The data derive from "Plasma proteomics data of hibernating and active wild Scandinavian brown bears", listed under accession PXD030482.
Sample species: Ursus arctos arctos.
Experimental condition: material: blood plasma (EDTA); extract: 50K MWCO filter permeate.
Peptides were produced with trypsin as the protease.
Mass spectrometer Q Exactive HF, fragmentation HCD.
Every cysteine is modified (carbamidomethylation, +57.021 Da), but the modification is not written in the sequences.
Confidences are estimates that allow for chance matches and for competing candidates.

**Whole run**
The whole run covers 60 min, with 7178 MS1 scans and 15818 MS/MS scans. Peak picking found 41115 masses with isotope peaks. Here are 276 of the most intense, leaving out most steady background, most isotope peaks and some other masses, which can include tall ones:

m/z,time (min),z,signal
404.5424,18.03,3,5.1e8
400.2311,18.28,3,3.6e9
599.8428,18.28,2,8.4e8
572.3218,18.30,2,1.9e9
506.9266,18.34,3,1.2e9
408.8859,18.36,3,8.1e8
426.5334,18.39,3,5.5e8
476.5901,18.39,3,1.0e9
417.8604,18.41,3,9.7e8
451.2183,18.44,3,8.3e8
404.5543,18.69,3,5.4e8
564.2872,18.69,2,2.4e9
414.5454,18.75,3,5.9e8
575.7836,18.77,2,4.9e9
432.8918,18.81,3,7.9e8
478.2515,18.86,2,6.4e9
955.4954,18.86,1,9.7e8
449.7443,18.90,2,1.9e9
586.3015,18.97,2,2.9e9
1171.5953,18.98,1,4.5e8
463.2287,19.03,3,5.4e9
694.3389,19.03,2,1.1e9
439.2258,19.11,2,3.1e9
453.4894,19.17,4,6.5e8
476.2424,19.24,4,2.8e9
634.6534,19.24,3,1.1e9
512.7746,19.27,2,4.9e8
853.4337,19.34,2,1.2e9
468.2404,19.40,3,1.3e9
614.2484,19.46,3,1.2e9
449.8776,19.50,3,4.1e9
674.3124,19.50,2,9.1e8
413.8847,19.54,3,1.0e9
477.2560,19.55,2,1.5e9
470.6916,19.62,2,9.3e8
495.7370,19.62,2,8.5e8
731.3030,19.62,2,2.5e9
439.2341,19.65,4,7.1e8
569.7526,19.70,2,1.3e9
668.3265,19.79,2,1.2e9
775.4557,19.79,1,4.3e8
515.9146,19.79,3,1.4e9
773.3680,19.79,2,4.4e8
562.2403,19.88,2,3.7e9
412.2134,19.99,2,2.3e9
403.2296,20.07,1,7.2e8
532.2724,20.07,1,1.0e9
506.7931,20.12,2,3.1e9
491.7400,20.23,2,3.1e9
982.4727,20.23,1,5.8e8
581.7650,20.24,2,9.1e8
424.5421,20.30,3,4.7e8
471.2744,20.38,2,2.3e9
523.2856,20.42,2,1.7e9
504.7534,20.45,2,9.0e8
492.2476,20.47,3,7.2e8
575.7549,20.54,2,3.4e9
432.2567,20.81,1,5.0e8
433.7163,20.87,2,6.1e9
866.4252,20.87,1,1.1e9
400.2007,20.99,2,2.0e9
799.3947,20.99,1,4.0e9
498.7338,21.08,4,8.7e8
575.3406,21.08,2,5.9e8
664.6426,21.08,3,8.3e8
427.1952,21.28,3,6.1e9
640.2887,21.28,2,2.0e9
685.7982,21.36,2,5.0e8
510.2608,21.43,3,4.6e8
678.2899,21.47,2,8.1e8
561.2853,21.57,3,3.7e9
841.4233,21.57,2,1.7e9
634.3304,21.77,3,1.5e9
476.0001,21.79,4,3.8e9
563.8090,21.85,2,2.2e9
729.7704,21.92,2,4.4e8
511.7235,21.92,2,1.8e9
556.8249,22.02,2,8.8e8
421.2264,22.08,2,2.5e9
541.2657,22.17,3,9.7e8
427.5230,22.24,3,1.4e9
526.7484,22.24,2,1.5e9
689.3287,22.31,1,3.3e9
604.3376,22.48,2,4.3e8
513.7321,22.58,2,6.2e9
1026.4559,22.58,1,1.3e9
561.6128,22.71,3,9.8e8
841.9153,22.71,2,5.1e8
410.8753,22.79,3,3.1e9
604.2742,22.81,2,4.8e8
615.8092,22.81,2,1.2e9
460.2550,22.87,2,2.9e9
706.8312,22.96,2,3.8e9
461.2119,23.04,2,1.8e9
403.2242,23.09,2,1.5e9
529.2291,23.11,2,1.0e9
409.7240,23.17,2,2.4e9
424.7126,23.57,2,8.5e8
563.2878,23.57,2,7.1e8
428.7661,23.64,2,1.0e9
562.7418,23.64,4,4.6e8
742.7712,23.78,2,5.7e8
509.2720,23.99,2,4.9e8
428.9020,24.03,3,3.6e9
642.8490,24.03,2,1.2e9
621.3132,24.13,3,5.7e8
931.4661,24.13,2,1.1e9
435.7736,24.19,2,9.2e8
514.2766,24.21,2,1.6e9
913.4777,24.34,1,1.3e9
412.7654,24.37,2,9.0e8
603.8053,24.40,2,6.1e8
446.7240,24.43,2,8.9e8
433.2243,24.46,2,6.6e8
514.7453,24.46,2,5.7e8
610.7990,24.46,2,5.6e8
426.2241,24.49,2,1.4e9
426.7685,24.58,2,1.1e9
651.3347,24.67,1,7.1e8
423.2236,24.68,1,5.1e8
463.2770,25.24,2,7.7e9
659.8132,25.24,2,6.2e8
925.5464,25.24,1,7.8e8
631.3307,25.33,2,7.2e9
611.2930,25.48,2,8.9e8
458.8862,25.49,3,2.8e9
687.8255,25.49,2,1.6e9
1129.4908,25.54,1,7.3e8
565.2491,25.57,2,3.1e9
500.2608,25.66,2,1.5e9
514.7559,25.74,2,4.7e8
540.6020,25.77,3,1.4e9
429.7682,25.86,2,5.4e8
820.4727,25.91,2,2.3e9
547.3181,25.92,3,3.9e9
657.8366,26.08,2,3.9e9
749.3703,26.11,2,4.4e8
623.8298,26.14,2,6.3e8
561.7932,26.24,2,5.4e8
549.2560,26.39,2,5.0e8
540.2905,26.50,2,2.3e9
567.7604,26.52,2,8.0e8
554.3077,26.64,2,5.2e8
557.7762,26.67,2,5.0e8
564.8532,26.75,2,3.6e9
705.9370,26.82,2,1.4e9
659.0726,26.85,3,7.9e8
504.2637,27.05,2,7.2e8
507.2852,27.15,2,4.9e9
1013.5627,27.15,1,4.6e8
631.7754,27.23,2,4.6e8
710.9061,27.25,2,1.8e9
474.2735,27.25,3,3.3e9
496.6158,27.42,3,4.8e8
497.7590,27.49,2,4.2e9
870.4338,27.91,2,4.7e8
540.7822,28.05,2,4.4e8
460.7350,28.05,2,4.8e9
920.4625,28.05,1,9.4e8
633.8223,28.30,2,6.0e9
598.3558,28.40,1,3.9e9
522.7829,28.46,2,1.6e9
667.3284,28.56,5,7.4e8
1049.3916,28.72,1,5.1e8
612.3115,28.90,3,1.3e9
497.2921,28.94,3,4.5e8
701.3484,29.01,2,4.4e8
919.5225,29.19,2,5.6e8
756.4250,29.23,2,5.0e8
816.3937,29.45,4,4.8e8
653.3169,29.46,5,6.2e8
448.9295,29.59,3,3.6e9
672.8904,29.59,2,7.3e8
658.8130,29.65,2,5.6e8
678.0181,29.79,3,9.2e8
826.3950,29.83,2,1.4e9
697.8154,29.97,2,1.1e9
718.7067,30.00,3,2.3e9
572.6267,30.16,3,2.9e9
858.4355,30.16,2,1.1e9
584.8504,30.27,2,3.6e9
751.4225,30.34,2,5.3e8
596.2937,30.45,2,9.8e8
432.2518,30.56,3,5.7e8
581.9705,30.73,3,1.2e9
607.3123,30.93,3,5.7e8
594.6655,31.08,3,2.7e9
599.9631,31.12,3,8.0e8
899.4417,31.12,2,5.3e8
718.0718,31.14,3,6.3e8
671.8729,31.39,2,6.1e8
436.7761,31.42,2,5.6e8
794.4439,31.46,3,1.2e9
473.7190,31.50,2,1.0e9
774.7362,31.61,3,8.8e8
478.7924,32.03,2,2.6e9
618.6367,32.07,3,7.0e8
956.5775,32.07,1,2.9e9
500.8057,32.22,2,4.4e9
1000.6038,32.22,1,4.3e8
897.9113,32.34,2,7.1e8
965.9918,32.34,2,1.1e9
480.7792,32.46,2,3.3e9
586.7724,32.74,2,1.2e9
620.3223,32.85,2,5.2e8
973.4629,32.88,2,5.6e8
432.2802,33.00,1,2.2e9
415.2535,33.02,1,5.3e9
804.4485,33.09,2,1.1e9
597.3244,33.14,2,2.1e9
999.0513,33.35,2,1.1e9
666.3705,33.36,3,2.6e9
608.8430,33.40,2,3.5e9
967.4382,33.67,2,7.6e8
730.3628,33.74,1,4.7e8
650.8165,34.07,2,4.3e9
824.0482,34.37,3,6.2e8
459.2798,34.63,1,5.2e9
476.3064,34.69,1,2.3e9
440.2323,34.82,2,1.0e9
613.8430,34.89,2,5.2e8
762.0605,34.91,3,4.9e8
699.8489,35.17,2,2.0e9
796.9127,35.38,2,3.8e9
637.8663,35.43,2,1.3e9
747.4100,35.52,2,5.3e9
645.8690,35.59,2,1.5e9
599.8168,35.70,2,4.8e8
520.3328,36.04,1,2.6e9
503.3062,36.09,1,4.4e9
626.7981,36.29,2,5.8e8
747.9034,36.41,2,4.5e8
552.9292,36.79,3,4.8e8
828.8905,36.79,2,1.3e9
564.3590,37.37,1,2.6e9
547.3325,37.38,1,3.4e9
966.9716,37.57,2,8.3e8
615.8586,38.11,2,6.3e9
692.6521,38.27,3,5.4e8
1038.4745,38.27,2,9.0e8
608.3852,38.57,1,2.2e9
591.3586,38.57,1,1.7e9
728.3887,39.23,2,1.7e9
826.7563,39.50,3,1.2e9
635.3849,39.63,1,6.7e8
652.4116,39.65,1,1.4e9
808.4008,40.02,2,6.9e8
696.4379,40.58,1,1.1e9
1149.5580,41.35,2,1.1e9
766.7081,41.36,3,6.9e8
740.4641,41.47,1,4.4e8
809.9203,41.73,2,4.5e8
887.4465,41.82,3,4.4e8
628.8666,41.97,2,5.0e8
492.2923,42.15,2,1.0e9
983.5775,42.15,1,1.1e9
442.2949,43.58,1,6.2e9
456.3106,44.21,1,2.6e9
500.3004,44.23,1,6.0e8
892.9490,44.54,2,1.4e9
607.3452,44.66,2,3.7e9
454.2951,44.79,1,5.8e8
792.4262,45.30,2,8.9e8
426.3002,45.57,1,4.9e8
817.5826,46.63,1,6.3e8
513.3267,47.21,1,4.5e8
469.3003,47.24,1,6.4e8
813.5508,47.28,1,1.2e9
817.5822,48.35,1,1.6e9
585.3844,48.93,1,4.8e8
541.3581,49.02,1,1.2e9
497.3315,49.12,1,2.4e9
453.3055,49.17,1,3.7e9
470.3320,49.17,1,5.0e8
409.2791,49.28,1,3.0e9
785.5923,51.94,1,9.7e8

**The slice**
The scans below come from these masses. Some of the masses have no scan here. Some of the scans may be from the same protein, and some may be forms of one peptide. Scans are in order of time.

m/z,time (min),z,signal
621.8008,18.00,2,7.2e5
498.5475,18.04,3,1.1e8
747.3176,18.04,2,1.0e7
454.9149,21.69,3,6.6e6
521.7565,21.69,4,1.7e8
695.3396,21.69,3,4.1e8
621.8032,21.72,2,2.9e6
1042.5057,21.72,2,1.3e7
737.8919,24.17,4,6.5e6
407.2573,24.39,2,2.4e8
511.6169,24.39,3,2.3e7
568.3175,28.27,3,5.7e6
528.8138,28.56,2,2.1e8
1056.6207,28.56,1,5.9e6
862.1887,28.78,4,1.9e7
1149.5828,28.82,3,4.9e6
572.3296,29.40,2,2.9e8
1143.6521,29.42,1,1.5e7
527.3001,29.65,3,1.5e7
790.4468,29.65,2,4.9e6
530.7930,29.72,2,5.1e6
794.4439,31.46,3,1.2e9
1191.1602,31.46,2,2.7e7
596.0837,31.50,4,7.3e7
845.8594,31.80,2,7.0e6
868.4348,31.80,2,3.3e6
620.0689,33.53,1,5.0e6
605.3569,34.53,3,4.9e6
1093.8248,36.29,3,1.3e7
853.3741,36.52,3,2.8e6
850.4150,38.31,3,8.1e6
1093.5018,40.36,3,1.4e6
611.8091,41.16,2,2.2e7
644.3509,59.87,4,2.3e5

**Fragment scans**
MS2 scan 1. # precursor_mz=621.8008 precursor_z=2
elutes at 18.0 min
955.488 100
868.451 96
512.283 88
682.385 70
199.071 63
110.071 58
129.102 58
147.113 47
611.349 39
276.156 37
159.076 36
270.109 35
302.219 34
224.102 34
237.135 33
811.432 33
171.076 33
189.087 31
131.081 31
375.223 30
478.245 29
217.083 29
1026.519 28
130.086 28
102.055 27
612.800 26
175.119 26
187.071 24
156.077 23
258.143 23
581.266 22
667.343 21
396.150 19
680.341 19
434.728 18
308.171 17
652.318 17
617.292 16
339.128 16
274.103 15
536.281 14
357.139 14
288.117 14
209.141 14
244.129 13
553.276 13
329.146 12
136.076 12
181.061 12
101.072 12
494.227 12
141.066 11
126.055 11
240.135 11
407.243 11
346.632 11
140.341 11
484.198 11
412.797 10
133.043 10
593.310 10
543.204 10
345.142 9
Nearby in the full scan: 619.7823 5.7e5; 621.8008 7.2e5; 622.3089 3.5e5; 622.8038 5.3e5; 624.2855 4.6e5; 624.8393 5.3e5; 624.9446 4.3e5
Peak assignments: 102.055 a1, 110.071 imm(H), 129.102 y1-H2O, 130.086 y1-NH3, 131.081 int(SA-CO), 141.066 int(SA-H2O), 147.113 y1, 159.076 int(SA), 187.071 int(GE), 189.087 a2, 199.071 b2-H2O, 209.141 int(VH-CO), 217.083 b2, 237.135 int(VH), 258.143 y2-H2O, 270.109 b3-H2O, 274.103 int(SGE), 276.156 y2, 288.117 b3, 308.171 int(AVH), 345.142 int(ASGE), 357.139 b4-H2O, 375.223 y3, 434.728 y8^2, 478.245 y9^2, 512.283 y4, 543.204 b6-H2O, 611.349 y5, 612.800 p-H2O^2, 682.385 y6, 811.432 y7, 868.451 y8, 955.488 y9, 1026.519 y10
Best hit: ESASGEAVHVEK
Posterior probability: 99%
From: Alpha-2-HS-glycoprotein (AHSG, A0A384D8Z2, Ursus maritimus)

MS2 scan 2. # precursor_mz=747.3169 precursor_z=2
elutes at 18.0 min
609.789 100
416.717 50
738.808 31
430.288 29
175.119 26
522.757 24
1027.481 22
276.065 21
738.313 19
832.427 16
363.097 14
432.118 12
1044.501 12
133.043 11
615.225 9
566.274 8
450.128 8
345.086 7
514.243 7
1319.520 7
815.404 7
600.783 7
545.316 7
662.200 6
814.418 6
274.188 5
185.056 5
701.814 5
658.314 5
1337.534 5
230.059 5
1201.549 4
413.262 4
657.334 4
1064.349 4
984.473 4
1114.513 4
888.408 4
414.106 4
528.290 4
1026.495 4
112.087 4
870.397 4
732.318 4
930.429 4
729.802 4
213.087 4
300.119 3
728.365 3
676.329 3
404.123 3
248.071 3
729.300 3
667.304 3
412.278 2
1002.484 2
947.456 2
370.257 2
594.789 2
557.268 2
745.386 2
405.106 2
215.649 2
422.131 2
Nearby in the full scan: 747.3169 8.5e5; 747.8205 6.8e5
Peak assignments: 112.087 imm(R-NH3), 133.043 a1, 175.119 y1, 213.087 int(PD), 248.071 a2, 276.065 b2, 300.119 int(SPD), 345.086 b3-H2O, 363.097 b3, 412.278 y3-H2O, 413.262 y3-NH3, 416.717 y7^2, 422.131 a4, 430.288 y3, 432.118 b4-H2O, 450.128 b4, 514.243 y9-NH3^2, 522.757 y9^2, 528.290 y4-NH3, 545.316 y4, 557.268 y10-H2O^2, 566.274 y10^2, 600.783 y11-H2O^2, 609.789 y11^2, 615.225 int(PDSAED), 657.334 y5-NH3, 667.304 y12^2, 728.365 y6-NH3, 738.313 p-H2O^2, 738.808 p-NH3^2, 814.418 y7-H2O, 815.404 y7-NH3, 832.427 y7, 930.429 y8-NH3, 947.456 y8, 1026.495 y9-H2O, 1027.481 y9-NH3, 1044.501 y9, 1064.349 b10, 1114.513 y10-NH3, 1201.549 y11-NH3, 1319.520 b12
Best hit: CDSSPDSAEDVRR
Posterior probability: 99%
From: Alpha-2-HS-glycoprotein (AHSG, A0A384D8Z2, Ursus maritimus)

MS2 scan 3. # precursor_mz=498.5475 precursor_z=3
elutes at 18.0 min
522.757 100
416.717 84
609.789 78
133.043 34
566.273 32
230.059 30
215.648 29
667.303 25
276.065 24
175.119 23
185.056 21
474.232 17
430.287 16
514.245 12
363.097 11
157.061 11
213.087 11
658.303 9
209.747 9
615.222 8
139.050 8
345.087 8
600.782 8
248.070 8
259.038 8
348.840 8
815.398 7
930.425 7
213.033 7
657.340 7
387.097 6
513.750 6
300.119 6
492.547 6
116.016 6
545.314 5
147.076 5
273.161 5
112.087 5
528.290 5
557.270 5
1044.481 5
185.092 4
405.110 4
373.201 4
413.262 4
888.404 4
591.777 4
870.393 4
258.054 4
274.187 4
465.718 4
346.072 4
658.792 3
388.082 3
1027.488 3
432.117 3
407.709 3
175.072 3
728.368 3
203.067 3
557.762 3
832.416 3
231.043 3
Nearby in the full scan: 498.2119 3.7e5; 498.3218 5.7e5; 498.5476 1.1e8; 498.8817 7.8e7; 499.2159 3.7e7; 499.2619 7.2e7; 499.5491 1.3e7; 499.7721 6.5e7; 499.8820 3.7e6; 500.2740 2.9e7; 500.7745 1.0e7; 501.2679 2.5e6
The same neutral mass as scan 2, at another charge and at about the same time. Shared peaks include scan 2's y1, y3, y4, y7^2, y9^2, y10^2, y11^2 and y12^2.
Peak assignments: 112.087 imm(R-NH3), 133.043 a1, 147.076 int(SS-CO), 157.061 int(SS-H2O), 175.072 int(SS), 175.119 y1, 185.056 int(DS-H2O), 185.092 int(SP), 203.067 int(DS), 213.087 int(PD), 215.648 y3^2, 248.070 a2, 258.054 b2-H2O, 273.161 y4^2, 276.065 b2, 300.119 int(SPD), 345.087 b3-H2O, 363.097 b3, 373.201 y6^2, 407.709 y7-H2O^2, 413.262 y3-NH3, 416.717 y7^2, 430.287 y3, 432.117 b4-H2O, 465.718 y8-NH3^2, 474.232 y8^2, 492.547 p-H2O^3, 513.750 y9-H2O^2, 514.245 y9-NH3^2, 522.757 y9^2, 528.290 y4-NH3, 545.314 y4, 557.270 y10-H2O^2, 557.762 y10-NH3^2, 566.273 y10^2, 600.782 y11-H2O^2, 609.789 y11^2, 615.222 int(PDSAED), 658.303 y12-H2O^2, 658.792 y12-NH3^2, 667.303 y12^2, 728.368 y6-NH3, 815.398 y7-NH3, 930.425 y8-NH3, 1027.488 y9-NH3
Best hit: CDSSPDSAEDVRR
Posterior probability: 99%
From: Alpha-2-HS-glycoprotein (AHSG, A0A384D8Z2, Ursus maritimus)

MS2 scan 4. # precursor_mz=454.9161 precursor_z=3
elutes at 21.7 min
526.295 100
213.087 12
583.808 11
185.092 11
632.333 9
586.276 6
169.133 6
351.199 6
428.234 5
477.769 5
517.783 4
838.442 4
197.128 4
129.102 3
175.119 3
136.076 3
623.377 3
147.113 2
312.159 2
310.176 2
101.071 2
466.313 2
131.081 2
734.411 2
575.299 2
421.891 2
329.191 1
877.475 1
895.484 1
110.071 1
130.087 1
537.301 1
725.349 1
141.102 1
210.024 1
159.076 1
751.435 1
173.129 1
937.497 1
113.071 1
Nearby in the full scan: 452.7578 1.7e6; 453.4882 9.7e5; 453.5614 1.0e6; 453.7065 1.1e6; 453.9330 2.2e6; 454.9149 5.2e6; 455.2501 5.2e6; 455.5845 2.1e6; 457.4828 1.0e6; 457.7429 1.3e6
Peak assignments: 169.133 a2, 175.119 y1, 185.092 int(PD-CO), 197.128 b2, 213.087 int(PD), 329.191 y3, 351.199 y9^3, 421.891 y11^3, 428.234 y7^2, 466.313 int(PVLR), 477.769 y8^2, 526.295 y9^2, 575.299 y10-NH3^2, 583.808 y10^2, 586.276 y5, 632.333 y11^2, 725.349 y6-NH3, 838.442 y7-NH3, 937.497 y8-NH3
Best hit: VPDPVLRPCPGR
Posterior probability: 99%
From: Alpha-2-HS-glycoprotein (AHSG, A0A384D8Z2, Ursus maritimus)

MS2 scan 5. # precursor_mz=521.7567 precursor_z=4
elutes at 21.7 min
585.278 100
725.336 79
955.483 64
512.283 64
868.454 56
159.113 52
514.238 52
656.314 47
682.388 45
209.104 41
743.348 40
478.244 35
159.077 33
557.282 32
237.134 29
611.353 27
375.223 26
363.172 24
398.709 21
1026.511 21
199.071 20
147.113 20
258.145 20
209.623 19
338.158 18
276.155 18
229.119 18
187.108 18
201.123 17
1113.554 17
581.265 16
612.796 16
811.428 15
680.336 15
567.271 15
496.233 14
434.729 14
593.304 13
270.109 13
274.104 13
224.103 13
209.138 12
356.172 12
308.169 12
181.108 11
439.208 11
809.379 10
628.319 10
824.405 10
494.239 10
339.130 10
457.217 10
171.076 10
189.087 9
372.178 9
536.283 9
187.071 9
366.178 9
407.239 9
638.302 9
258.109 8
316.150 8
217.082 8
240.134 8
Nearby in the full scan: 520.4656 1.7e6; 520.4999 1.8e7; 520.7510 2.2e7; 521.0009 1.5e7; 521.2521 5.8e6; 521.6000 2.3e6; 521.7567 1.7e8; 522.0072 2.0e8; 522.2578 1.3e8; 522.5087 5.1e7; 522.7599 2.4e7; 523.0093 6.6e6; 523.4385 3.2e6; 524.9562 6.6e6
Compared with scan 1, the neutral mass is about 841.41 Da heavier. Shared peaks include that scan's y5, y6, y7, y8, y8^2, y9, y9^2 and y10.
Peak assignments: 147.113 y1, 159.077 int(TG), 159.113 int(SV-CO), 181.108 a2, 187.071 int(GE), 187.108 int(SV), 189.087 int(ES-CO), 199.071 int(ES-H2O), 201.123 int(VE-CO), 209.104 b2, 209.138 int(VH-CO), 217.082 int(ES), 229.119 int(VE), 237.134 int(VH), 258.109 int(GEA), 258.145 y2-H2O, 274.104 int(SGE), 276.155 y2, 308.169 int(AVH), 316.150 int(SVE), 338.158 b3-H2O, 356.172 b3, 363.172 b8-H2O^2, 366.178 int(HVE), 372.178 b8^2, 375.223 y3, 407.239 int(AVHV), 434.729 y8^2, 439.208 b4-H2O, 457.217 b4, 478.244 y9^2, 496.233 b5-H2O, 512.283 y4, 514.238 b5, 557.282 y11^2, 567.271 b6-H2O, 585.278 b6, 611.353 y5, 612.796 y12-H2O^2, 628.319 a7, 638.302 b7-H2O, 656.314 b7, 682.388 y6, 725.336 b8-H2O, 743.348 b8, 811.428 y7, 824.405 b9-H2O, 868.454 y8, 955.483 y9, 1026.511 y10, 1113.554 y11
Best hit: HAFTGAASVESASGEAVHVEK
Posterior probability: 99%
From: Alpha-2-HS-glycoprotein (AHSG, A0A384D8Z2, Ursus maritimus)

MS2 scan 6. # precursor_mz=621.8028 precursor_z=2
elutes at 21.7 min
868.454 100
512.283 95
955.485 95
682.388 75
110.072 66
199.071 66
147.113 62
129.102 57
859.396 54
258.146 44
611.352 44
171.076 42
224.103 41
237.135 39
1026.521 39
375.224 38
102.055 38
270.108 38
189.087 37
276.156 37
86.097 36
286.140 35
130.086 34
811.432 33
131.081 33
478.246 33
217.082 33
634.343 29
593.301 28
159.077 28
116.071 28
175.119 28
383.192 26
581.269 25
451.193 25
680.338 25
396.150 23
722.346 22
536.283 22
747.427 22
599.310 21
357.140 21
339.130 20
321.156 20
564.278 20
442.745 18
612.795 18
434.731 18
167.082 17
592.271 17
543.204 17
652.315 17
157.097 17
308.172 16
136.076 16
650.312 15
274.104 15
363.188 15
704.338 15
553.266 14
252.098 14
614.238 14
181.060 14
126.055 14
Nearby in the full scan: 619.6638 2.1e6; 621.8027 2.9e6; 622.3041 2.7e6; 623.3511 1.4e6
The same precursor as scan 1, but 4 min later. The peaks in common include that scan's y5, y6, y7, y8, y8^2, y9, y9^2 and y10.
Peak assignments: 102.055 a1, 110.072 imm(H), 129.102 y1-H2O, 130.086 y1-NH3, 131.081 int(SA-CO), 147.113 y1, 159.077 int(SA), 189.087 a2, 199.071 b2-H2O, 217.082 b2, 237.135 int(VH), 258.146 y2-H2O, 270.108 b3-H2O, 274.104 int(SGE), 276.156 y2, 308.172 int(AVH), 357.140 b4-H2O, 375.224 y3, 434.731 y8^2, 478.246 y9^2, 512.283 y4, 543.204 b6-H2O, 611.352 y5, 612.795 p-H2O^2, 614.238 b7-H2O, 682.388 y6, 811.432 y7, 868.454 y8, 955.485 y9, 1026.521 y10
Best hit: ESASGEAVHVEK
Posterior probability: 99%
From: Alpha-2-HS-glycoprotein (AHSG, A0A384D8Z2, Ursus maritimus)

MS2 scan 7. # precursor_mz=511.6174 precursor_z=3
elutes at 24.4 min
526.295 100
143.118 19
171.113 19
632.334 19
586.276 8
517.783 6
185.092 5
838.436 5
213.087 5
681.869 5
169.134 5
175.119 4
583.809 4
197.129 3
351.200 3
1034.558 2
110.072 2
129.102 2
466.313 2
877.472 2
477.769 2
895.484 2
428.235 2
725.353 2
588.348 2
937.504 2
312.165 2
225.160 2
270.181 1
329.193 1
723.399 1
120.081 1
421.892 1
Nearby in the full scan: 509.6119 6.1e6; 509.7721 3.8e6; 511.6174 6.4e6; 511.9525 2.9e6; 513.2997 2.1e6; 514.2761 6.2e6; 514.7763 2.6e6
Against scan 4, the neutral mass is about 170.10 Da heavier. Shared peaks include that scan's y3, y5, y7^2, y8^2, y9^2, y10^2, y11^2 and y11^3.
Peak assignments: 143.118 a2, 169.134 int(VP-CO), 171.113 b2, 175.119 y1, 185.092 int(PD-CO), 197.129 int(VP), 213.087 int(PD), 270.181 b3, 312.165 y3-NH3, 329.193 y3, 421.892 y11^3, 428.235 y7^2, 466.313 int(PVLR), 477.769 y8^2, 517.783 y9-NH3^2, 526.295 y9^2, 583.809 y10^2, 586.276 y5, 632.334 y11^2, 681.869 y12^2, 723.399 int(PVLRPC), 725.353 y6-NH3, 838.436 y7-NH3, 937.504 y8-NH3, 1034.558 y9-NH3
Best hit: AVVPDPVLRPCPGR
Posterior probability: 99%
From: Alpha-2-HS-glycoprotein (AHSG, A0A384D8Z2, Ursus maritimus)

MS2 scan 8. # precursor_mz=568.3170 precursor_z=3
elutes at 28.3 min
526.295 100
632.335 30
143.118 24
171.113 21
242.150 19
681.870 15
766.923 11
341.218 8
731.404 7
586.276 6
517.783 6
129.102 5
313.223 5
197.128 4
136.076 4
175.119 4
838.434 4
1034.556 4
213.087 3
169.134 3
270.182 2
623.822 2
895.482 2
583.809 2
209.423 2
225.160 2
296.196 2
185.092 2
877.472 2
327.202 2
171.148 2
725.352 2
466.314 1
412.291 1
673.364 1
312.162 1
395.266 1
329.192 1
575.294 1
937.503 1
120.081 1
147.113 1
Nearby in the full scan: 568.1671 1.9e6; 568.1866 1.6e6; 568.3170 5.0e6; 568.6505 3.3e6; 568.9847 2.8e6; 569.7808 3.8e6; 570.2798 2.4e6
Against scan 7, this peptide measures about 170.10 Da heavier. Recurring here: scan 7's y1, y3, y5, y9^2, y10^2, y11^2 and y12^2. Shifted by that mass: that scan's b2 to 341.218 (b4 here).
Peak assignments: 143.118 a2, 169.134 int(VP-CO), 171.113 b2, 175.119 y1, 185.092 int(PD-CO), 197.128 int(VP), 213.087 int(PD), 242.150 b3, 270.182 int(AVV), 296.196 int(VVP), 313.223 a4, 329.192 y3, 341.218 b4, 466.314 int(PVLR), 517.783 y9-NH3^2, 526.295 y9^2, 575.294 y10-NH3^2, 583.809 y10^2, 586.276 y5, 623.822 y11-NH3^2, 632.335 y11^2, 681.870 y12^2, 725.352 y6-NH3, 731.404 y13^2, 766.923 y14^2, 838.434 y7-NH3, 937.503 y8-NH3, 1034.556 y9-NH3
Best hit: GIAVVPDPVLRPCPGR
Posterior probability: 99%
From: Alpha-2-HS-glycoprotein (AHSG, A0A384D8Z2, Ursus maritimus)

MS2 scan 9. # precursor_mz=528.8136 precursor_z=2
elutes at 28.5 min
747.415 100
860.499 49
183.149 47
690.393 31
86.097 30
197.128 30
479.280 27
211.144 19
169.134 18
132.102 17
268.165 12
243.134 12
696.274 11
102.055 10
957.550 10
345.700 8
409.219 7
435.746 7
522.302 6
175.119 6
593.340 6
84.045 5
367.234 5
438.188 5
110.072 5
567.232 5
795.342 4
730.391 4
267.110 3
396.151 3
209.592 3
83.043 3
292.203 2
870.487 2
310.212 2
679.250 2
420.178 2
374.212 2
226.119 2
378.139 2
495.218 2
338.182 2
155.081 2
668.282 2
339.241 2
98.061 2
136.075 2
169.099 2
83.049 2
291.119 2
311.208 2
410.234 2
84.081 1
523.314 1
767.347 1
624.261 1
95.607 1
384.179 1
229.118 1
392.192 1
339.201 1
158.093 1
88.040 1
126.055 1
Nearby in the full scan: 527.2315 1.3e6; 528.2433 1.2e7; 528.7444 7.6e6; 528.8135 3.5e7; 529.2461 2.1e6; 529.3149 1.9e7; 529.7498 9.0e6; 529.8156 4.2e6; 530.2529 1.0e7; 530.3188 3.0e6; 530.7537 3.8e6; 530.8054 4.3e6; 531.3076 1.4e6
Peak assignments: 86.097 imm(L/I), 136.075 imm(Y), 155.081 int(GP), 158.093 y1-NH3, 169.099 int(PA), 169.134 a2, 175.119 y1, 183.149 int(PL-CO), 197.128 b2, 211.144 int(PL), 226.119 int(GPA), 268.165 int(PLG), 292.203 b3-H2O, 310.212 b3, 338.182 y2, 339.201 int(LGPA), 339.241 a4, 345.700 y6^2, 367.234 b4, 374.212 y7^2, 392.192 y3-NH3, 409.219 y3, 479.280 y9^2, 522.302 y4, 593.340 y5, 690.393 y6, 730.391 y7-NH3, 747.415 y7, 860.499 y8, 957.550 y9
Best hit: VPLGPALAYR
Posterior probability: 99%
From: Alpha-2-HS-glycoprotein (AHSG, A0A384D8Z2, Ursus maritimus)

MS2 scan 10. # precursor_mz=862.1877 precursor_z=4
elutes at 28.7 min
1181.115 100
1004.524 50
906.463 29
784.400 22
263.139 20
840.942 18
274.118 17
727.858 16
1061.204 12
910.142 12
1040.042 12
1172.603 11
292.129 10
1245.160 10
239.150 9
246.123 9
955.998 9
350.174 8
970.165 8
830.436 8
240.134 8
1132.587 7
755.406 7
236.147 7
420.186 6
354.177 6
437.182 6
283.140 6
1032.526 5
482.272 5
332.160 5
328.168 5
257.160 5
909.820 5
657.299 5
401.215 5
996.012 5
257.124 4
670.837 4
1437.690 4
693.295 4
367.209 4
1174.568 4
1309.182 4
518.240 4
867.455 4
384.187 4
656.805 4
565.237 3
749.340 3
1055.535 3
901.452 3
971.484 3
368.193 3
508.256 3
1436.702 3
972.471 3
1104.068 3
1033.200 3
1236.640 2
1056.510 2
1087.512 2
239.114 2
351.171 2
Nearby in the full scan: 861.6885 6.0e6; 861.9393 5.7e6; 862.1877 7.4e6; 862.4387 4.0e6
Peak assignments: 246.123 int(SW-CO), 257.124 int(QQ), 257.160 int(QK), 263.139 b2, 274.118 int(SW), 283.140 int(PGQ), 292.129 int(YQ), 328.168 int(PVM), 332.160 b3-H2O, 350.174 b3, 354.177 int(PGQA), 384.187 y3-NH3, 401.215 y3, 420.186 int(YQQ), 437.182 int(SWY), 482.272 int(QQKP), 518.240 b4-H2O, 565.237 int(SWYQ), 670.837 y12^2, 727.858 y13^2, 755.406 y7, 784.400 y14^2, 830.436 y23^3, 840.942 y15^2, 906.463 y16^2, 955.998 y17^2, 970.165 y26^3, 996.012 y18-NH3^2, 1004.524 y18^2, 1040.042 y19^2, 1061.204 y28^3, 1104.068 y20^2, 1132.587 y21^2, 1172.603 y22-NH3^2, 1181.115 y22^2, 1236.640 y23-NH3^2, 1245.160 y23^2, 1309.182 y24^2, 1436.702 b12, 1437.690 y13-NH3
Best hit: YVSWYQQKPGQAPVMIINSNNNRPSGIPER picked at isotope +2
Posterior probability: 95%
From: Ig-like domain-containing protein (A0A452U3T6, Ursus maritimus)

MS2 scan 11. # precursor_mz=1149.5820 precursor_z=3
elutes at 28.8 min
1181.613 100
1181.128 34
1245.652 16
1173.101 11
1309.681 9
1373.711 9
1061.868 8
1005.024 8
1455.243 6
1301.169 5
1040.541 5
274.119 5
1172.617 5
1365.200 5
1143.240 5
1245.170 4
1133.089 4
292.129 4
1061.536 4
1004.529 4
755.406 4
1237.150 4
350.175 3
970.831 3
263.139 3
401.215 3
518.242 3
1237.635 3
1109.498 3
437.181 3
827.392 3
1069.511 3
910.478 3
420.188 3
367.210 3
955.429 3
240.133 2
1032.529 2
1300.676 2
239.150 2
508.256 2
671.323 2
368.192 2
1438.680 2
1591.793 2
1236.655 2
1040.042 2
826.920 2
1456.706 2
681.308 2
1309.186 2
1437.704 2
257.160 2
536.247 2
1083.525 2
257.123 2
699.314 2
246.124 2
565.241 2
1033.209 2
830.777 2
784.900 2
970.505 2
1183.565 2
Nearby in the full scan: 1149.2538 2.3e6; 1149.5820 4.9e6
Peak assignments: 246.124 int(SW-CO), 257.123 int(QQ), 257.160 int(QK), 263.139 b2, 274.119 int(SW), 292.129 int(YQ), 350.175 b3, 401.215 y3, 420.188 int(YQQ), 437.181 int(SWY), 508.256 a4, 518.242 b4-H2O, 536.247 b4, 565.241 int(SWYQ), 671.323 y12^2, 681.308 b5-H2O, 699.314 b5, 755.406 y7, 784.900 y14^2, 955.429 b7, 1005.024 y18^2, 1032.529 y27^3, 1040.541 y19^2, 1061.536 y28^3, 1061.868 y28^3 M+1, 1083.525 b8, 1133.089 y21^2, 1143.240 p-NH3^3, 1172.617 y22-H2O^2, 1173.101 y22-NH3^2, 1181.613 y22^2, 1236.655 y23-H2O^2, 1237.150 y23-NH3^2, 1245.652 y23^2, 1300.676 y24-H2O^2, 1301.169 y24-NH3^2, 1309.681 y24^2, 1365.200 y25-NH3^2, 1373.711 y25^2, 1437.704 b25^2, 1438.680 y13-NH3, 1455.243 y26^2, 1591.793 y28^2
Best hit: YVSWYQQKPGQAPVMIINSNNN(deam)RPSGIPER picked at isotope +2
Posterior probability: 30%
Other contenders: YVSWYQQKPGQAPVMIINSNN(deam)NRPSGIPER picked at isotope +2, probability 25%; YVSWYQQKPGQAPVMIINSN(deam)NNRPSGIPER picked at isotope +2, probability 25%; YVSWYQQKPGQAPVMIIN(deam)SNNNRPSGIPER picked at isotope +2, probability 5%
From: Ig-like domain-containing protein (A0A452U3T6, Ursus maritimus)

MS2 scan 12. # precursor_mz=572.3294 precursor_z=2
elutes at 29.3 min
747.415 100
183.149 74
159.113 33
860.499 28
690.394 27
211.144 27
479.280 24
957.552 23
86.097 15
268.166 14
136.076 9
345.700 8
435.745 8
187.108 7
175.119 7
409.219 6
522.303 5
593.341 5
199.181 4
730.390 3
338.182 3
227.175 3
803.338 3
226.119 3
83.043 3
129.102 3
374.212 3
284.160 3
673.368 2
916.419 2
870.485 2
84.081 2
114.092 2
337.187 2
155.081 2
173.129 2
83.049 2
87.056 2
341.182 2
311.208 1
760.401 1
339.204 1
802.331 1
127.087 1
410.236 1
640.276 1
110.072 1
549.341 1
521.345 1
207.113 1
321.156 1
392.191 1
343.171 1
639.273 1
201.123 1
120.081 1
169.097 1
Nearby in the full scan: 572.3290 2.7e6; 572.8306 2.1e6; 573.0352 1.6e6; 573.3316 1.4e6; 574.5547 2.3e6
Against scan 9, the neutral mass is about 87.03 Da heavier. Shared peaks include that scan's y5, y6, y6^2, y7, y7^2, y8, y9 and y9^2. Shifted by that mass: that scan's b2 to 284.160 (b3 here).
Peak assignments: 86.097 imm(L/I), 127.087 int(GP-CO), 136.076 imm(Y), 155.081 int(GP), 159.113 a2, 169.097 b2-H2O, 175.119 y1, 183.149 int(PL-CO), 187.108 b2, 211.144 int(PL), 226.119 int(GPA), 268.166 int(PLG), 284.160 b3, 321.156 y2-NH3, 337.187 y6-NH3^2, 338.182 y2, 339.204 int(LGPA), 345.700 y6^2, 374.212 y7^2, 392.191 y3-NH3, 409.219 y3, 479.280 y9^2, 522.303 y4, 549.341 int(PLGPAL), 593.341 y5, 673.368 y6-NH3, 690.394 y6, 730.390 y7-NH3, 747.415 y7, 860.499 y8, 957.552 y9
Best hit: SVPLGPALAYR
Posterior probability: 99%
From: Alpha-2-HS-glycoprotein (AHSG, A0A384D8Z2, Ursus maritimus)

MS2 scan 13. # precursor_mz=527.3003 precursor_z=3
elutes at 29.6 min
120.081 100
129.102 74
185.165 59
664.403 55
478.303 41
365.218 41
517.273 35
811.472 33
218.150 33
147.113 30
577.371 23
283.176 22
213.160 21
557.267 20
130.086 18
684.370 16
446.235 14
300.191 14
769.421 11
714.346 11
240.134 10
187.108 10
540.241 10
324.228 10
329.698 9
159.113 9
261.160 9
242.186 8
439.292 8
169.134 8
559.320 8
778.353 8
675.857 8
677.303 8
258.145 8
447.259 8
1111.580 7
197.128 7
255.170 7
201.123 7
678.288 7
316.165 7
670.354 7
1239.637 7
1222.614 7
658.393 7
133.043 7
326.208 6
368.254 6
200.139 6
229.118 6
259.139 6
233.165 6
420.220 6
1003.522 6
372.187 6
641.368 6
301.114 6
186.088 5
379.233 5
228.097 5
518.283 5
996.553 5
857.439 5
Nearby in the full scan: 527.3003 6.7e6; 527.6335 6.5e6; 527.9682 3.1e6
Peak assignments: 120.081 imm(F), 129.102 y1-H2O, 130.086 y1-NH3, 147.113 y1, 159.113 int(SV-CO), 185.165 a2, 186.088 int(GQ), 187.108 int(SV), 200.139 y2-H2O, 201.123 y2-NH3, 213.160 b2, 218.150 y2, 233.165 int(LF-CO), 242.186 int(LK), 261.160 int(LF), 300.191 int(SVL), 301.114 int(QDG), 324.228 b3-NH3, 365.218 y3, 372.187 int(KQD), 447.259 int(FSVL), 478.303 y4, 577.371 y5, 641.368 b6, 664.403 y6, 675.857 y12-NH3^2, 684.370 y12^2, 769.421 b7, 811.472 y7, 996.553 y9, 1003.522 b9, 1111.580 y10, 1222.614 y11-NH3, 1239.637 y11
Best hit: VLKQDGQFSVLFAK
Posterior probability: 99%
From: Alpha-2-HS-glycoprotein (AHSG, A0A384D8Z2, Ursus maritimus)

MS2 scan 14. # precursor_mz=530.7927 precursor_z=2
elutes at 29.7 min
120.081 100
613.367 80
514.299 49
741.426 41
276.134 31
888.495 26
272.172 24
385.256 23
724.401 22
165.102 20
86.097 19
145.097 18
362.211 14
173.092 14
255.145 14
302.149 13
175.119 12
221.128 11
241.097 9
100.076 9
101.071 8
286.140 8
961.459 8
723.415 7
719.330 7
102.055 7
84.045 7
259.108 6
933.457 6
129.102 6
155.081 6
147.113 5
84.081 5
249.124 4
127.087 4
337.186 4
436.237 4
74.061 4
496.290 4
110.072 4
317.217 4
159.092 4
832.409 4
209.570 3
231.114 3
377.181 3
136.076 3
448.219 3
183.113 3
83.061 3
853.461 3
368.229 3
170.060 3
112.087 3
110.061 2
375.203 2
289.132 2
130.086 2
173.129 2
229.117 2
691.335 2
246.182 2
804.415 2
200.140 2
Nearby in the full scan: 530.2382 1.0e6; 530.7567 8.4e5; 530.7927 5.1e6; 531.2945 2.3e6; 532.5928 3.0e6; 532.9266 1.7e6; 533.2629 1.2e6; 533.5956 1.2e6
Peak assignments: 74.061 imm(T), 84.045 imm(E-H2O), 86.097 imm(L/I), 101.071 imm(Q), 102.055 imm(E), 112.087 imm(R-NH3), 120.081 imm(F), 145.097 a2, 155.081 b2-H2O, 173.092 b2, 175.119 y1, 221.128 int(TF-CO), 229.117 int(VE), 231.114 int(TF-H2O), 249.124 int(TF), 255.145 y2-NH3, 272.172 y2, 276.134 int(FQ), 302.149 b3-H2O, 362.211 y6-H2O^2, 368.229 y3-NH3, 375.203 int(FQV), 377.181 int(TFQ), 385.256 y3, 436.237 y7-NH3^2, 448.219 b4, 496.290 y4-H2O, 514.299 y4, 613.367 y5, 723.415 y6-H2O, 724.401 y6-NH3, 741.426 y6, 888.495 y7
Best hit: ATFQVELPR
Posterior probability: 99%
From: Inter-alpha-trypsin inhibitor heavy chain 4 (ITIH4, A0A452RB11, Ursus americanus)

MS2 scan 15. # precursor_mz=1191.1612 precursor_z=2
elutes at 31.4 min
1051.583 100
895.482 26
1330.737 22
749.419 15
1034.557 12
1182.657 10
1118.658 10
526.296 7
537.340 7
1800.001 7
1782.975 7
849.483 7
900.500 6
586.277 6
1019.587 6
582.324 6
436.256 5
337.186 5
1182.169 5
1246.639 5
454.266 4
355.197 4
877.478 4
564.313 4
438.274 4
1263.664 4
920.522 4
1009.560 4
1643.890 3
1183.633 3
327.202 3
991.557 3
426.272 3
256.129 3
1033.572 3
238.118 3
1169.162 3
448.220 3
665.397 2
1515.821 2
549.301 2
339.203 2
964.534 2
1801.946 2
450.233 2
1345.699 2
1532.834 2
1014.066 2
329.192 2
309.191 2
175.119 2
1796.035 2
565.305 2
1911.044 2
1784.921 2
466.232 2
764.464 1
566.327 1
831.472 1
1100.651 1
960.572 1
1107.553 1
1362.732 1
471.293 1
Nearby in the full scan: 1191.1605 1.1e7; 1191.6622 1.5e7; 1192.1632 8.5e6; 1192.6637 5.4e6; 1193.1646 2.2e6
Compared with scan 8, this peptide measures about 678.38 Da heavier. Shared peaks include that scan's y1, y3 and y5. Moved by the same mass: scan 8's b2 to 849.483 (b9 here), b3 to 920.522 (b10 here), b4 to 1019.587 (b11 here).
Peak assignments: 175.119 y1, 238.118 b3-H2O, 256.129 b3, 327.202 a4, 329.192 y3, 337.186 b4-H2O, 339.203 int(PGIA), 355.197 b4, 426.272 a5, 436.256 b5-H2O, 438.274 int(PGIAV), 454.266 b5, 537.340 int(PGIAVV), 564.313 b6-H2O, 582.324 b6, 586.277 y5, 831.472 b9-H2O, 849.483 b9, 900.500 y17^2, 920.522 b10, 964.534 y18^2, 1014.066 y19^2, 1019.587 b11, 1034.557 y9-NH3, 1051.583 y9, 1100.651 b12-H2O, 1118.658 b12, 1182.657 p-NH3^2, 1246.639 y11-NH3, 1263.664 y11, 1330.737 b14, 1345.699 y12-NH3, 1362.732 y12, 1515.821 y14-NH3, 1532.834 y14, 1782.975 y17-NH3, 1796.035 b18, 1800.001 y17
Best hit: GPTVVQPGIAVVPDPVLRPCPGR
Posterior probability: 99%
From: Alpha-2-HS-glycoprotein (AHSG, A0A384D8Z2, Ursus maritimus)

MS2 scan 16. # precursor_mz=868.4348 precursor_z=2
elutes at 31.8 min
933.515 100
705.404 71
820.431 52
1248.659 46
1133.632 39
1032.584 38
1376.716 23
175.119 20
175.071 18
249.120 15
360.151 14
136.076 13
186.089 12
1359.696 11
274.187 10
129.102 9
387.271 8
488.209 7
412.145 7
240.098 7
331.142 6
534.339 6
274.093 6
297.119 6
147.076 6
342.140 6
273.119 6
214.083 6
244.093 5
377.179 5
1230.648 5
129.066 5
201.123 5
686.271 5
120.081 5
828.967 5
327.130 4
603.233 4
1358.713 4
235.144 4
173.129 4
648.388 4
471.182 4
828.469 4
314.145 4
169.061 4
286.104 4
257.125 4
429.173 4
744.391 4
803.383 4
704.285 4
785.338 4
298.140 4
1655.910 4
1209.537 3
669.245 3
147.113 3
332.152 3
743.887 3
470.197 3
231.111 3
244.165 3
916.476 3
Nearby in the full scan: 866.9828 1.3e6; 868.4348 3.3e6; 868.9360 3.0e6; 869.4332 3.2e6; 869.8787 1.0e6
Peak assignments: 120.081 imm(F), 147.076 a2, 173.129 int(TV-CO), 175.071 b2, 175.119 y1, 186.089 int(GQ), 201.123 int(TV), 214.083 b3-H2O, 244.093 int(QD), 257.125 int(QQ), 273.119 int(SGQ), 274.187 y2, 314.145 int(GQQ), 342.140 b4-H2O, 360.151 b4, 387.271 y3, 429.173 int(GQQD), 470.197 b5-H2O, 471.182 b5-NH3, 488.209 b5, 534.339 y4, 603.233 b6, 648.388 y5, 686.271 b7-H2O, 704.285 b7, 705.404 y6, 743.887 y13-H2O^2, 744.391 y13-H2O^2 M+1, 785.338 b8-H2O, 820.431 y7, 933.515 y8, 1032.584 y9, 1133.632 y10, 1230.648 y11-H2O, 1248.659 y11, 1358.713 y12-H2O, 1359.696 y12-NH3, 1376.716 y12
Best hit: SSGQQDTVLDGNFIVR
Posterior probability: 99%
From: Inter-alpha-trypsin inhibitor heavy chain 4 (ITIH4, A0A452RB11, Ursus americanus)

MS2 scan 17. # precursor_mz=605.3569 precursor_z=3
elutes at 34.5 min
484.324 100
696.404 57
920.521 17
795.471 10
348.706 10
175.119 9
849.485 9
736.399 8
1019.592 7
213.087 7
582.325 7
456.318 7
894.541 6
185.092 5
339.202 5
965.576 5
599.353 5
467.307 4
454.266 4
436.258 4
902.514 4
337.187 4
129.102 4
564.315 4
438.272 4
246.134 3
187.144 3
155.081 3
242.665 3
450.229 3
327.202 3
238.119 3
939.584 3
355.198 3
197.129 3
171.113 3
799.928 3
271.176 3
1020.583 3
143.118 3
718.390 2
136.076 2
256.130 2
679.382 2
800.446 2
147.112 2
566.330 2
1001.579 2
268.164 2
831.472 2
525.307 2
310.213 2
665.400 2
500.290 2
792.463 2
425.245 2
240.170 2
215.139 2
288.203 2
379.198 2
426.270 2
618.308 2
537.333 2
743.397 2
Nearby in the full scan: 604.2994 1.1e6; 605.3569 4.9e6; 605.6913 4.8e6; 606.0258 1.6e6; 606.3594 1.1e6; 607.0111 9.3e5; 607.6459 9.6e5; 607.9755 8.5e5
Compared with scan 15, this peptide measures about 567.26 Da lighter. The peaks in common include that scan's b3, b4, b5, b6, b9, b10, b11 and y1. Moved by the same mass: scan 15's y9 to 484.324 (y4 here), y11 to 696.404 (y6 here), y12 to 795.471 (y7 here), y14 to 965.576 (y9 here).
Peak assignments: 143.118 int(GI-CO), 155.081 b2, 171.113 int(GI), 175.119 y1, 185.092 int(PD-CO), 197.129 int(VP), 213.087 int(PD), 238.119 b3-H2O, 242.665 y4^2, 256.130 b3, 268.164 int(PGI), 271.176 y2-NH3, 288.203 y2, 310.213 int(PVL), 327.202 a4, 337.187 b4-H2O, 339.202 int(PGIA), 348.706 y6^2, 355.198 b4, 426.270 a5, 436.258 b5-H2O, 438.272 int(PGIAV), 454.266 b5, 484.324 y4, 525.307 int(PTVVQ), 564.315 b6-H2O, 582.325 b6, 599.353 y5, 679.382 b7, 696.404 y6, 718.390 b8-H2O, 736.399 b8, 795.471 y7, 831.472 b9-H2O, 849.485 b9, 894.541 y8, 902.514 b10-H2O, 920.521 b10, 965.576 y9, 1001.579 b11-H2O, 1019.592 b11
Best hit: GPTVVQPGIAVVPDPVLR
Posterior probability: 99%
From: Alpha-2-HS-glycoprotein (AHSG, A0A384D8Z2, Ursus maritimus)

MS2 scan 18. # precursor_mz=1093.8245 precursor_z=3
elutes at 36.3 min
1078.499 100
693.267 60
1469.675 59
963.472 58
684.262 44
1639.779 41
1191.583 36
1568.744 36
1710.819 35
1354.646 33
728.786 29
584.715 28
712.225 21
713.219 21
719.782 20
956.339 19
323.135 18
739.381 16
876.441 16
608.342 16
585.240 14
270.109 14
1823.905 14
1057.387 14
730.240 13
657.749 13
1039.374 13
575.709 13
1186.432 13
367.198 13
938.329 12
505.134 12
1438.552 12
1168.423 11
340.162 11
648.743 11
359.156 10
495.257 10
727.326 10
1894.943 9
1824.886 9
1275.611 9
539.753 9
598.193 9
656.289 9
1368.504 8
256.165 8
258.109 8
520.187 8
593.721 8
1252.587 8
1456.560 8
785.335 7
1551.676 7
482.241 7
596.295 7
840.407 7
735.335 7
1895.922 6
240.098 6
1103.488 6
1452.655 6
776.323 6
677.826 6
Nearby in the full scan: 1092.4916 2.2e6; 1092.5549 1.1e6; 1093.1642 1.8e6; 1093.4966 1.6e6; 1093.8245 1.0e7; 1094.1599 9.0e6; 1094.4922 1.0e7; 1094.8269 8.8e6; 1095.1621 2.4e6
Peak assignments: 240.098 int(EQ-H2O), 256.165 int(AAL), 258.109 int(EQ), 323.135 b3-NH3, 340.162 b3, 359.156 int(TEQ), 367.198 y3, 482.241 y8^2, 495.257 y4, 505.134 int(NCDD), 539.753 y9^2, 596.295 y10^2, 598.193 b5-NH3, 608.342 y5, 656.289 int(PETEQA), 677.826 y11^2, 713.219 b6-NH3, 730.240 b6, 735.335 y12^2, 739.381 y6, 876.441 y7, 938.329 b8-H2O, 956.339 b8, 963.472 y8, 1039.374 b9-H2O, 1057.387 b9, 1078.499 y9, 1168.423 b10-H2O, 1186.432 b10, 1191.583 y10, 1275.611 y23^2, 1354.646 y11, 1368.504 b12-NH3, 1438.552 b13-H2O, 1452.655 y12-NH3, 1456.560 b13, 1469.675 y12, 1568.744 y13, 1639.779 y14, 1710.819 y15, 1823.905 y16, 1894.943 y17
Best hit: QPNCDDPETEQAALAAVDYIN(deam)SHMLQGYK
Posterior probability: 98%
From: Alpha-2-HS-glycoprotein (AHSG, A0A384D8Z2, Ursus maritimus)

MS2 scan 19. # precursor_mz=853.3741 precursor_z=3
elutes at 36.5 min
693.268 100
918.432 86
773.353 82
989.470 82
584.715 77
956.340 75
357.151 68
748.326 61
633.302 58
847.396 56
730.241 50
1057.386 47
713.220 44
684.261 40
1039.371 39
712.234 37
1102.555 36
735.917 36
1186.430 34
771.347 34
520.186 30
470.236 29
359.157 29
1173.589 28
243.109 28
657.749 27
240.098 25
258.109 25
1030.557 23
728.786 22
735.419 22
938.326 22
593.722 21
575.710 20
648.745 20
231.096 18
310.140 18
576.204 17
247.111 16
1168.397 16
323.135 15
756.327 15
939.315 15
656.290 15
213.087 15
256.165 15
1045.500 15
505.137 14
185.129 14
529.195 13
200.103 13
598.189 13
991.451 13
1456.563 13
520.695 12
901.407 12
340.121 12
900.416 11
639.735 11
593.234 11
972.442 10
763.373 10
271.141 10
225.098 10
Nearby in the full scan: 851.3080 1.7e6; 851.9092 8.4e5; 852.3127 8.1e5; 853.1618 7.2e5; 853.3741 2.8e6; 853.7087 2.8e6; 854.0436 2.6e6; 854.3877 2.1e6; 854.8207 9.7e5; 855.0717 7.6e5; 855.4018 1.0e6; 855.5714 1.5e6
Against scan 18, this peptide measures about 721.35 Da lighter. Recurring here: that scan's b6, b8, b9, b10 and b13. Shifted by that mass: scan 18's y9 to 357.151 (y3 here), y10 to 470.236 (y4 here), y11 to 633.302 (y5 here), y12 to 748.326 (y6 here), y13 to 847.396 (y7 here).
Peak assignments: 185.129 int(AL), 200.103 int(QA), 213.087 int(DP), 225.098 y2-H2O, 231.096 int(ET), 240.098 int(EQ-H2O), 243.109 y2, 256.165 int(AAL), 258.109 int(EQ), 271.141 int(QAA), 323.135 b3-NH3, 340.121 y3-NH3, 357.151 y3, 359.157 int(TEQ), 470.236 y4, 505.137 int(NCDD), 598.189 b5-NH3, 633.302 y5, 656.290 int(PETEQA), 712.234 b6-H2O, 713.220 b6-NH3, 730.241 b6, 748.326 y6, 847.396 y7, 900.416 y8-H2O, 901.407 y8-NH3, 918.432 y8, 938.326 b8-H2O, 939.315 b8-NH3, 956.340 b8, 989.470 y9, 1039.371 b9-H2O, 1057.386 b9, 1102.555 y10, 1173.589 y11, 1186.430 b10, 1456.563 b13
Best hit: QPNCDDPETEQAALAAVDYINSH
Posterior probability: 99%
From: Alpha-2-HS-glycoprotein (AHSG, A0A384D8Z2, Ursus maritimus)

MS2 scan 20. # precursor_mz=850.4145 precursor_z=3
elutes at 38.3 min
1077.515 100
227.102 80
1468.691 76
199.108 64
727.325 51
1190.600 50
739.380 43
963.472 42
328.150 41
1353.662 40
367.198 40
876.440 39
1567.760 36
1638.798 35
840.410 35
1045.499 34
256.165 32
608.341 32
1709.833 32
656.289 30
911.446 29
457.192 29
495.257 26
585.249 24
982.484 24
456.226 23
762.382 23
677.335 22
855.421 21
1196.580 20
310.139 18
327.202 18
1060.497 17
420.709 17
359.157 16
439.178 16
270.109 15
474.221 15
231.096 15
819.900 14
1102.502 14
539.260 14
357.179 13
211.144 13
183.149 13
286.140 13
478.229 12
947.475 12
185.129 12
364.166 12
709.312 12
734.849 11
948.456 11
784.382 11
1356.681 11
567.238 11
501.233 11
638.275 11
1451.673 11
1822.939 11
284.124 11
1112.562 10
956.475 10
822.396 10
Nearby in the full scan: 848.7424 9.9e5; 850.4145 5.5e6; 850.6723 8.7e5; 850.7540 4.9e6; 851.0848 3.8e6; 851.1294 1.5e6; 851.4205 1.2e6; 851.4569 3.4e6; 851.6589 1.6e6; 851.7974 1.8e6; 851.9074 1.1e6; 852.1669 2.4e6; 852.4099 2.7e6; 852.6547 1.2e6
Against scan 18, the neutral mass is about 730.23 Da lighter. The peaks in common include that scan's y3, y4, y5, y6, y7 and y8.
Peak assignments: 185.129 int(AL), 199.108 a2, 227.102 b2, 231.096 int(ET), 256.165 int(AAL), 286.140 int(AVD), 310.139 b3-H2O, 327.202 int(AALA), 328.150 b3, 357.179 int(AAVD), 359.157 int(TEQ), 367.198 y3, 439.178 b4-H2O, 457.192 b4, 478.229 y4-NH3, 495.257 y4, 539.260 y9^2, 567.238 b5-H2O, 585.249 b5, 608.341 y5, 638.275 b6-H2O, 656.289 b6, 677.335 y11^2, 709.312 b7-H2O, 727.325 b7, 734.849 y12^2, 739.380 y6, 784.382 y13^2, 819.900 y14^2, 822.396 b8-H2O, 840.410 b8, 855.421 y15^2, 876.440 y7, 911.446 b9, 947.475 y17^2, 963.472 y8, 982.484 b10, 1060.497 y9-NH3, 1077.515 y9, 1190.600 y10, 1196.580 b12, 1353.662 y11, 1451.673 y12-NH3, 1468.691 y12, 1567.760 y13, 1638.798 y14, 1709.833 y15
Best hit: PETEQAALAAVDYINSHMLQGYK
Posterior probability: 99%
From: Alpha-2-HS-glycoprotein (AHSG, A0A384D8Z2, Ursus maritimus)

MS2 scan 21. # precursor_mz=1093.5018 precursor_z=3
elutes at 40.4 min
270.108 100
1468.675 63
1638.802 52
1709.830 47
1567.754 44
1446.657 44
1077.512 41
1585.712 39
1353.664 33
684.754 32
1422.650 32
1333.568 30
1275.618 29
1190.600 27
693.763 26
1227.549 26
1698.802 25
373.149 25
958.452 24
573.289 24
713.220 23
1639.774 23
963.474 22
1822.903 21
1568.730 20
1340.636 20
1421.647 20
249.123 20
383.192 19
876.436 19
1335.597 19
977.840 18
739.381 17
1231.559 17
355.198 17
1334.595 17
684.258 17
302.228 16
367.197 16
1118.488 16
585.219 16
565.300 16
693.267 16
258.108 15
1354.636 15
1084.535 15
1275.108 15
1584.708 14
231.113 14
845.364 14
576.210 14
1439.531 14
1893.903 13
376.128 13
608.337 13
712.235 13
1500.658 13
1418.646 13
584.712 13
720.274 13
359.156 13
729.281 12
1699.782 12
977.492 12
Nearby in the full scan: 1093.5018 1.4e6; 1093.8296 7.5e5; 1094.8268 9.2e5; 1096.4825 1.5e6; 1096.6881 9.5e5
Relative to scan 18, this peptide measures about 0.97 Da lighter. The peaks in common include scan 18's y3, y5, y6, y7 and y8. Shifted by that mass: that scan's y9 to 1077.512, y10 to 1190.600, y11 to 1353.664, y12 to 1468.675, y13 to 1567.754.
Peak assignments: 359.156 int(TEQ), 367.197 y3, 608.337 y5, 712.235 b6-H2O, 713.220 b6-NH3, 739.381 y6, 876.436 y7, 963.474 y8, 1077.512 y9, 1190.600 y10, 1275.108 y23^2, 1275.618 y23^2 M+1, 1353.664 y11, 1439.531 b13-NH3, 1468.675 y12, 1567.754 y13, 1638.802 y14, 1709.830 y15, 1822.903 y16
Best hit: QPNCDDPETEQAALAAVDYINSHMLQGYK
Posterior probability: 90%
From: Alpha-2-HS-glycoprotein (AHSG, A0A384D8Z2, Ursus maritimus)

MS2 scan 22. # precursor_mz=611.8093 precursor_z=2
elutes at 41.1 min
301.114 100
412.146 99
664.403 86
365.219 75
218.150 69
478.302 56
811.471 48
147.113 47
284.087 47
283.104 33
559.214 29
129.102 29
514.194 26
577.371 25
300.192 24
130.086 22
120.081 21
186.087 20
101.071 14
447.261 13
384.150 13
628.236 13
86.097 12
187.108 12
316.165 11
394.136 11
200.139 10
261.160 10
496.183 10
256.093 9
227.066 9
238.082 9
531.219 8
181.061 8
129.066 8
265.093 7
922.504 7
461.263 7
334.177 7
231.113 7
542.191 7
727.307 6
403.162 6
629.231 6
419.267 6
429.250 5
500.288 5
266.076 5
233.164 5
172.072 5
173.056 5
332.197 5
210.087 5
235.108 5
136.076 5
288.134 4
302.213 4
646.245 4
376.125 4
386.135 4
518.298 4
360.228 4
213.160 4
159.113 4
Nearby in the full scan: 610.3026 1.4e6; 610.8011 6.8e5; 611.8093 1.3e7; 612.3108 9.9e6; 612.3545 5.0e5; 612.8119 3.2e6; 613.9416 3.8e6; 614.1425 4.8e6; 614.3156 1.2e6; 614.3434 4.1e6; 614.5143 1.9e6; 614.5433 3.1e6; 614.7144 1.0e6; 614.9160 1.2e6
Against scan 13, the neutral mass is about 357.28 Da lighter. Recurring here: scan 13's y1, y2, y3, y4, y5, y6 and y7. Moved by the same mass: scan 13's b6 to 284.087 (b3 here), b7 to 412.146 (b4 here), b9 to 646.245 (b6 here).
Peak assignments: 86.097 imm(L/I), 101.071 imm(Q), 120.081 imm(F), 129.102 y1-H2O, 130.086 y1-NH3, 147.113 y1, 159.113 int(SV-CO), 173.056 int(DG), 186.087 int(GQ), 187.108 int(SV), 200.139 y2-H2O, 213.160 int(VL), 218.150 y2, 227.066 b2, 233.164 int(LF-CO), 235.108 int(FS), 256.093 a3, 261.160 int(LF), 266.076 b3-H2O, 284.087 b3, 300.192 int(SVL), 301.114 int(DGQ), 316.165 int(FSV-H2O), 332.197 int(LFA), 334.177 int(FSV), 360.228 int(VLF), 365.219 y3, 384.150 a4, 394.136 b4-H2O, 412.146 b4, 447.261 int(FSVL), 461.263 y8-H2O^2, 478.302 y4, 531.219 a5, 542.191 b5-NH3, 559.214 b5, 577.371 y5, 628.236 b6-H2O, 646.245 b6, 664.403 y6, 727.307 b7-H2O, 811.471 y7, 922.504 y8-NH3
Best hit: (pyro)-QDGQFSVLFAK
Posterior probability: 99%
From: Alpha-2-HS-glycoprotein (AHSG, A0A384D8Z2, Ursus maritimus)

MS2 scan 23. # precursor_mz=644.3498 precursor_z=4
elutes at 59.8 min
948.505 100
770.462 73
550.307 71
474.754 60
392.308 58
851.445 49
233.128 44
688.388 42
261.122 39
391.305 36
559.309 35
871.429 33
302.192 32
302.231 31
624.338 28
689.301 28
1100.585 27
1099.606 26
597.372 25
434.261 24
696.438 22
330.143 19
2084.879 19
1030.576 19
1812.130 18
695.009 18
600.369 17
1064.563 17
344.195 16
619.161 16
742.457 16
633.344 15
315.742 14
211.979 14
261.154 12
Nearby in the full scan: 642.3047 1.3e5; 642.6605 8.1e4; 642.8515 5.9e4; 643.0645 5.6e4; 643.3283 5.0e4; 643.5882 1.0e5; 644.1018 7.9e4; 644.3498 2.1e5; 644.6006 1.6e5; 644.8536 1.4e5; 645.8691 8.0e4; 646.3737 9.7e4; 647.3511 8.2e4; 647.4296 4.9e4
Peak assignments: 233.128 int(PY-CO), 261.122 int(PY), 344.195 b9^3, 434.261 b8^2, 474.754 y8^2, 550.307 b10-H2O^2, 559.309 b10^2, 688.388 y6, 770.462 b7, 851.445 y7, 948.505 y8, 1030.576 b9, 1099.606 b10-H2O
Best hit: LVHHLGLPYSFLTFPYVEEAIK picked at isotope +1
Posterior probability: 90%
From: Selenoprotein P N-terminal domain-containing protein (A0A452R8V8, Ursus americanus)

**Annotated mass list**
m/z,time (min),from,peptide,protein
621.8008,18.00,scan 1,ESASGEAVHVEK,AHSG
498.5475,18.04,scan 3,CDSSPDSAEDVRR,AHSG
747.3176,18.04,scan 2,CDSSPDSAEDVRR,AHSG
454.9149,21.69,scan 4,VPDPVLRPCPGR,AHSG
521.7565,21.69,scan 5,HAFTGAASVESASGEAVHVEK,AHSG
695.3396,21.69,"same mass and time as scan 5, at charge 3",HAFTGAASVESASGEAVHVEK,AHSG
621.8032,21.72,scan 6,ESASGEAVHVEK,AHSG
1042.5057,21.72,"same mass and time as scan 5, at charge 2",HAFTGAASVESASGEAVHVEK,AHSG
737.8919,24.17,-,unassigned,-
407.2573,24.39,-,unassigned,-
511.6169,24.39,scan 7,AVVPDPVLRPCPGR,AHSG
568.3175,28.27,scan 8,GIAVVPDPVLRPCPGR,AHSG
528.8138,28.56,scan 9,VPLGPALAYR,AHSG
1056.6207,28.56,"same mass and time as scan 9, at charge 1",VPLGPALAYR,AHSG
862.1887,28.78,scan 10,YVSWYQQKPGQAPVMIINSNNNRPSGIPER picked at isotope +2,Ig-like domain-containing protein (A0A452U3T6)
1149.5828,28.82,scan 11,YVSWYQQKPGQAPVMIINSNNN(deam)RPSGIPER picked at isotope +2 (uncertain),Ig-like domain-containing protein (A0A452U3T6)
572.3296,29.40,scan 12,SVPLGPALAYR,AHSG
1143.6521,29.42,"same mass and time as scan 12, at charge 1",SVPLGPALAYR,AHSG
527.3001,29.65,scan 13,VLKQDGQFSVLFAK,AHSG
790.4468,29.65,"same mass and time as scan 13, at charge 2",VLKQDGQFSVLFAK,AHSG
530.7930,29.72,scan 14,ATFQVELPR,ITIH4
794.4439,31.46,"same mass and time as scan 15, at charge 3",GPTVVQPGIAVVPDPVLRPCPGR,AHSG
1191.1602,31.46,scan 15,GPTVVQPGIAVVPDPVLRPCPGR,AHSG
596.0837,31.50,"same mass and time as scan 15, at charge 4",GPTVVQPGIAVVPDPVLRPCPGR,AHSG
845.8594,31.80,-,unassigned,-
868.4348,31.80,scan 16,SSGQQDTVLDGNFIVR,ITIH4
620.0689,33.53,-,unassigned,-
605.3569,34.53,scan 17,GPTVVQPGIAVVPDPVLR,AHSG
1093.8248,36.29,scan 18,QPNCDDPETEQAALAAVDYIN(deam)SHMLQGYK,AHSG
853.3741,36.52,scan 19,QPNCDDPETEQAALAAVDYINSH,AHSG
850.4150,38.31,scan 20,PETEQAALAAVDYINSHMLQGYK,AHSG
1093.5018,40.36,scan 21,QPNCDDPETEQAALAAVDYINSHMLQGYK,AHSG
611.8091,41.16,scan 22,(pyro)-QDGQFSVLFAK,AHSG
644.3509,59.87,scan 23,LVHHLGLPYSFLTFPYVEEAIK picked at isotope +1,Selenoprotein P N-terminal domain-containing protein (A0A452R8V8)

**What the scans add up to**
- Scans 1, 2, 3, 4, 5, 6, 7, 8, 9, 12, 13, 15, 17, 18, 19, 20, 21 and 22: 15 peptides of Alpha-2-HS-glycoprotein (AHSG, A0A384D8Z2, Ursus maritimus). These scans cover residues 18-57, 118-144 and 315-358 of its 364 residues.
- Scans 14 and 16: 2 peptides of Inter-alpha-trypsin inhibitor heavy chain 4 (ITIH4, A0A452RB11, Ursus americanus). These scans cover residues 67-75 and 224-239 of its 944 residues.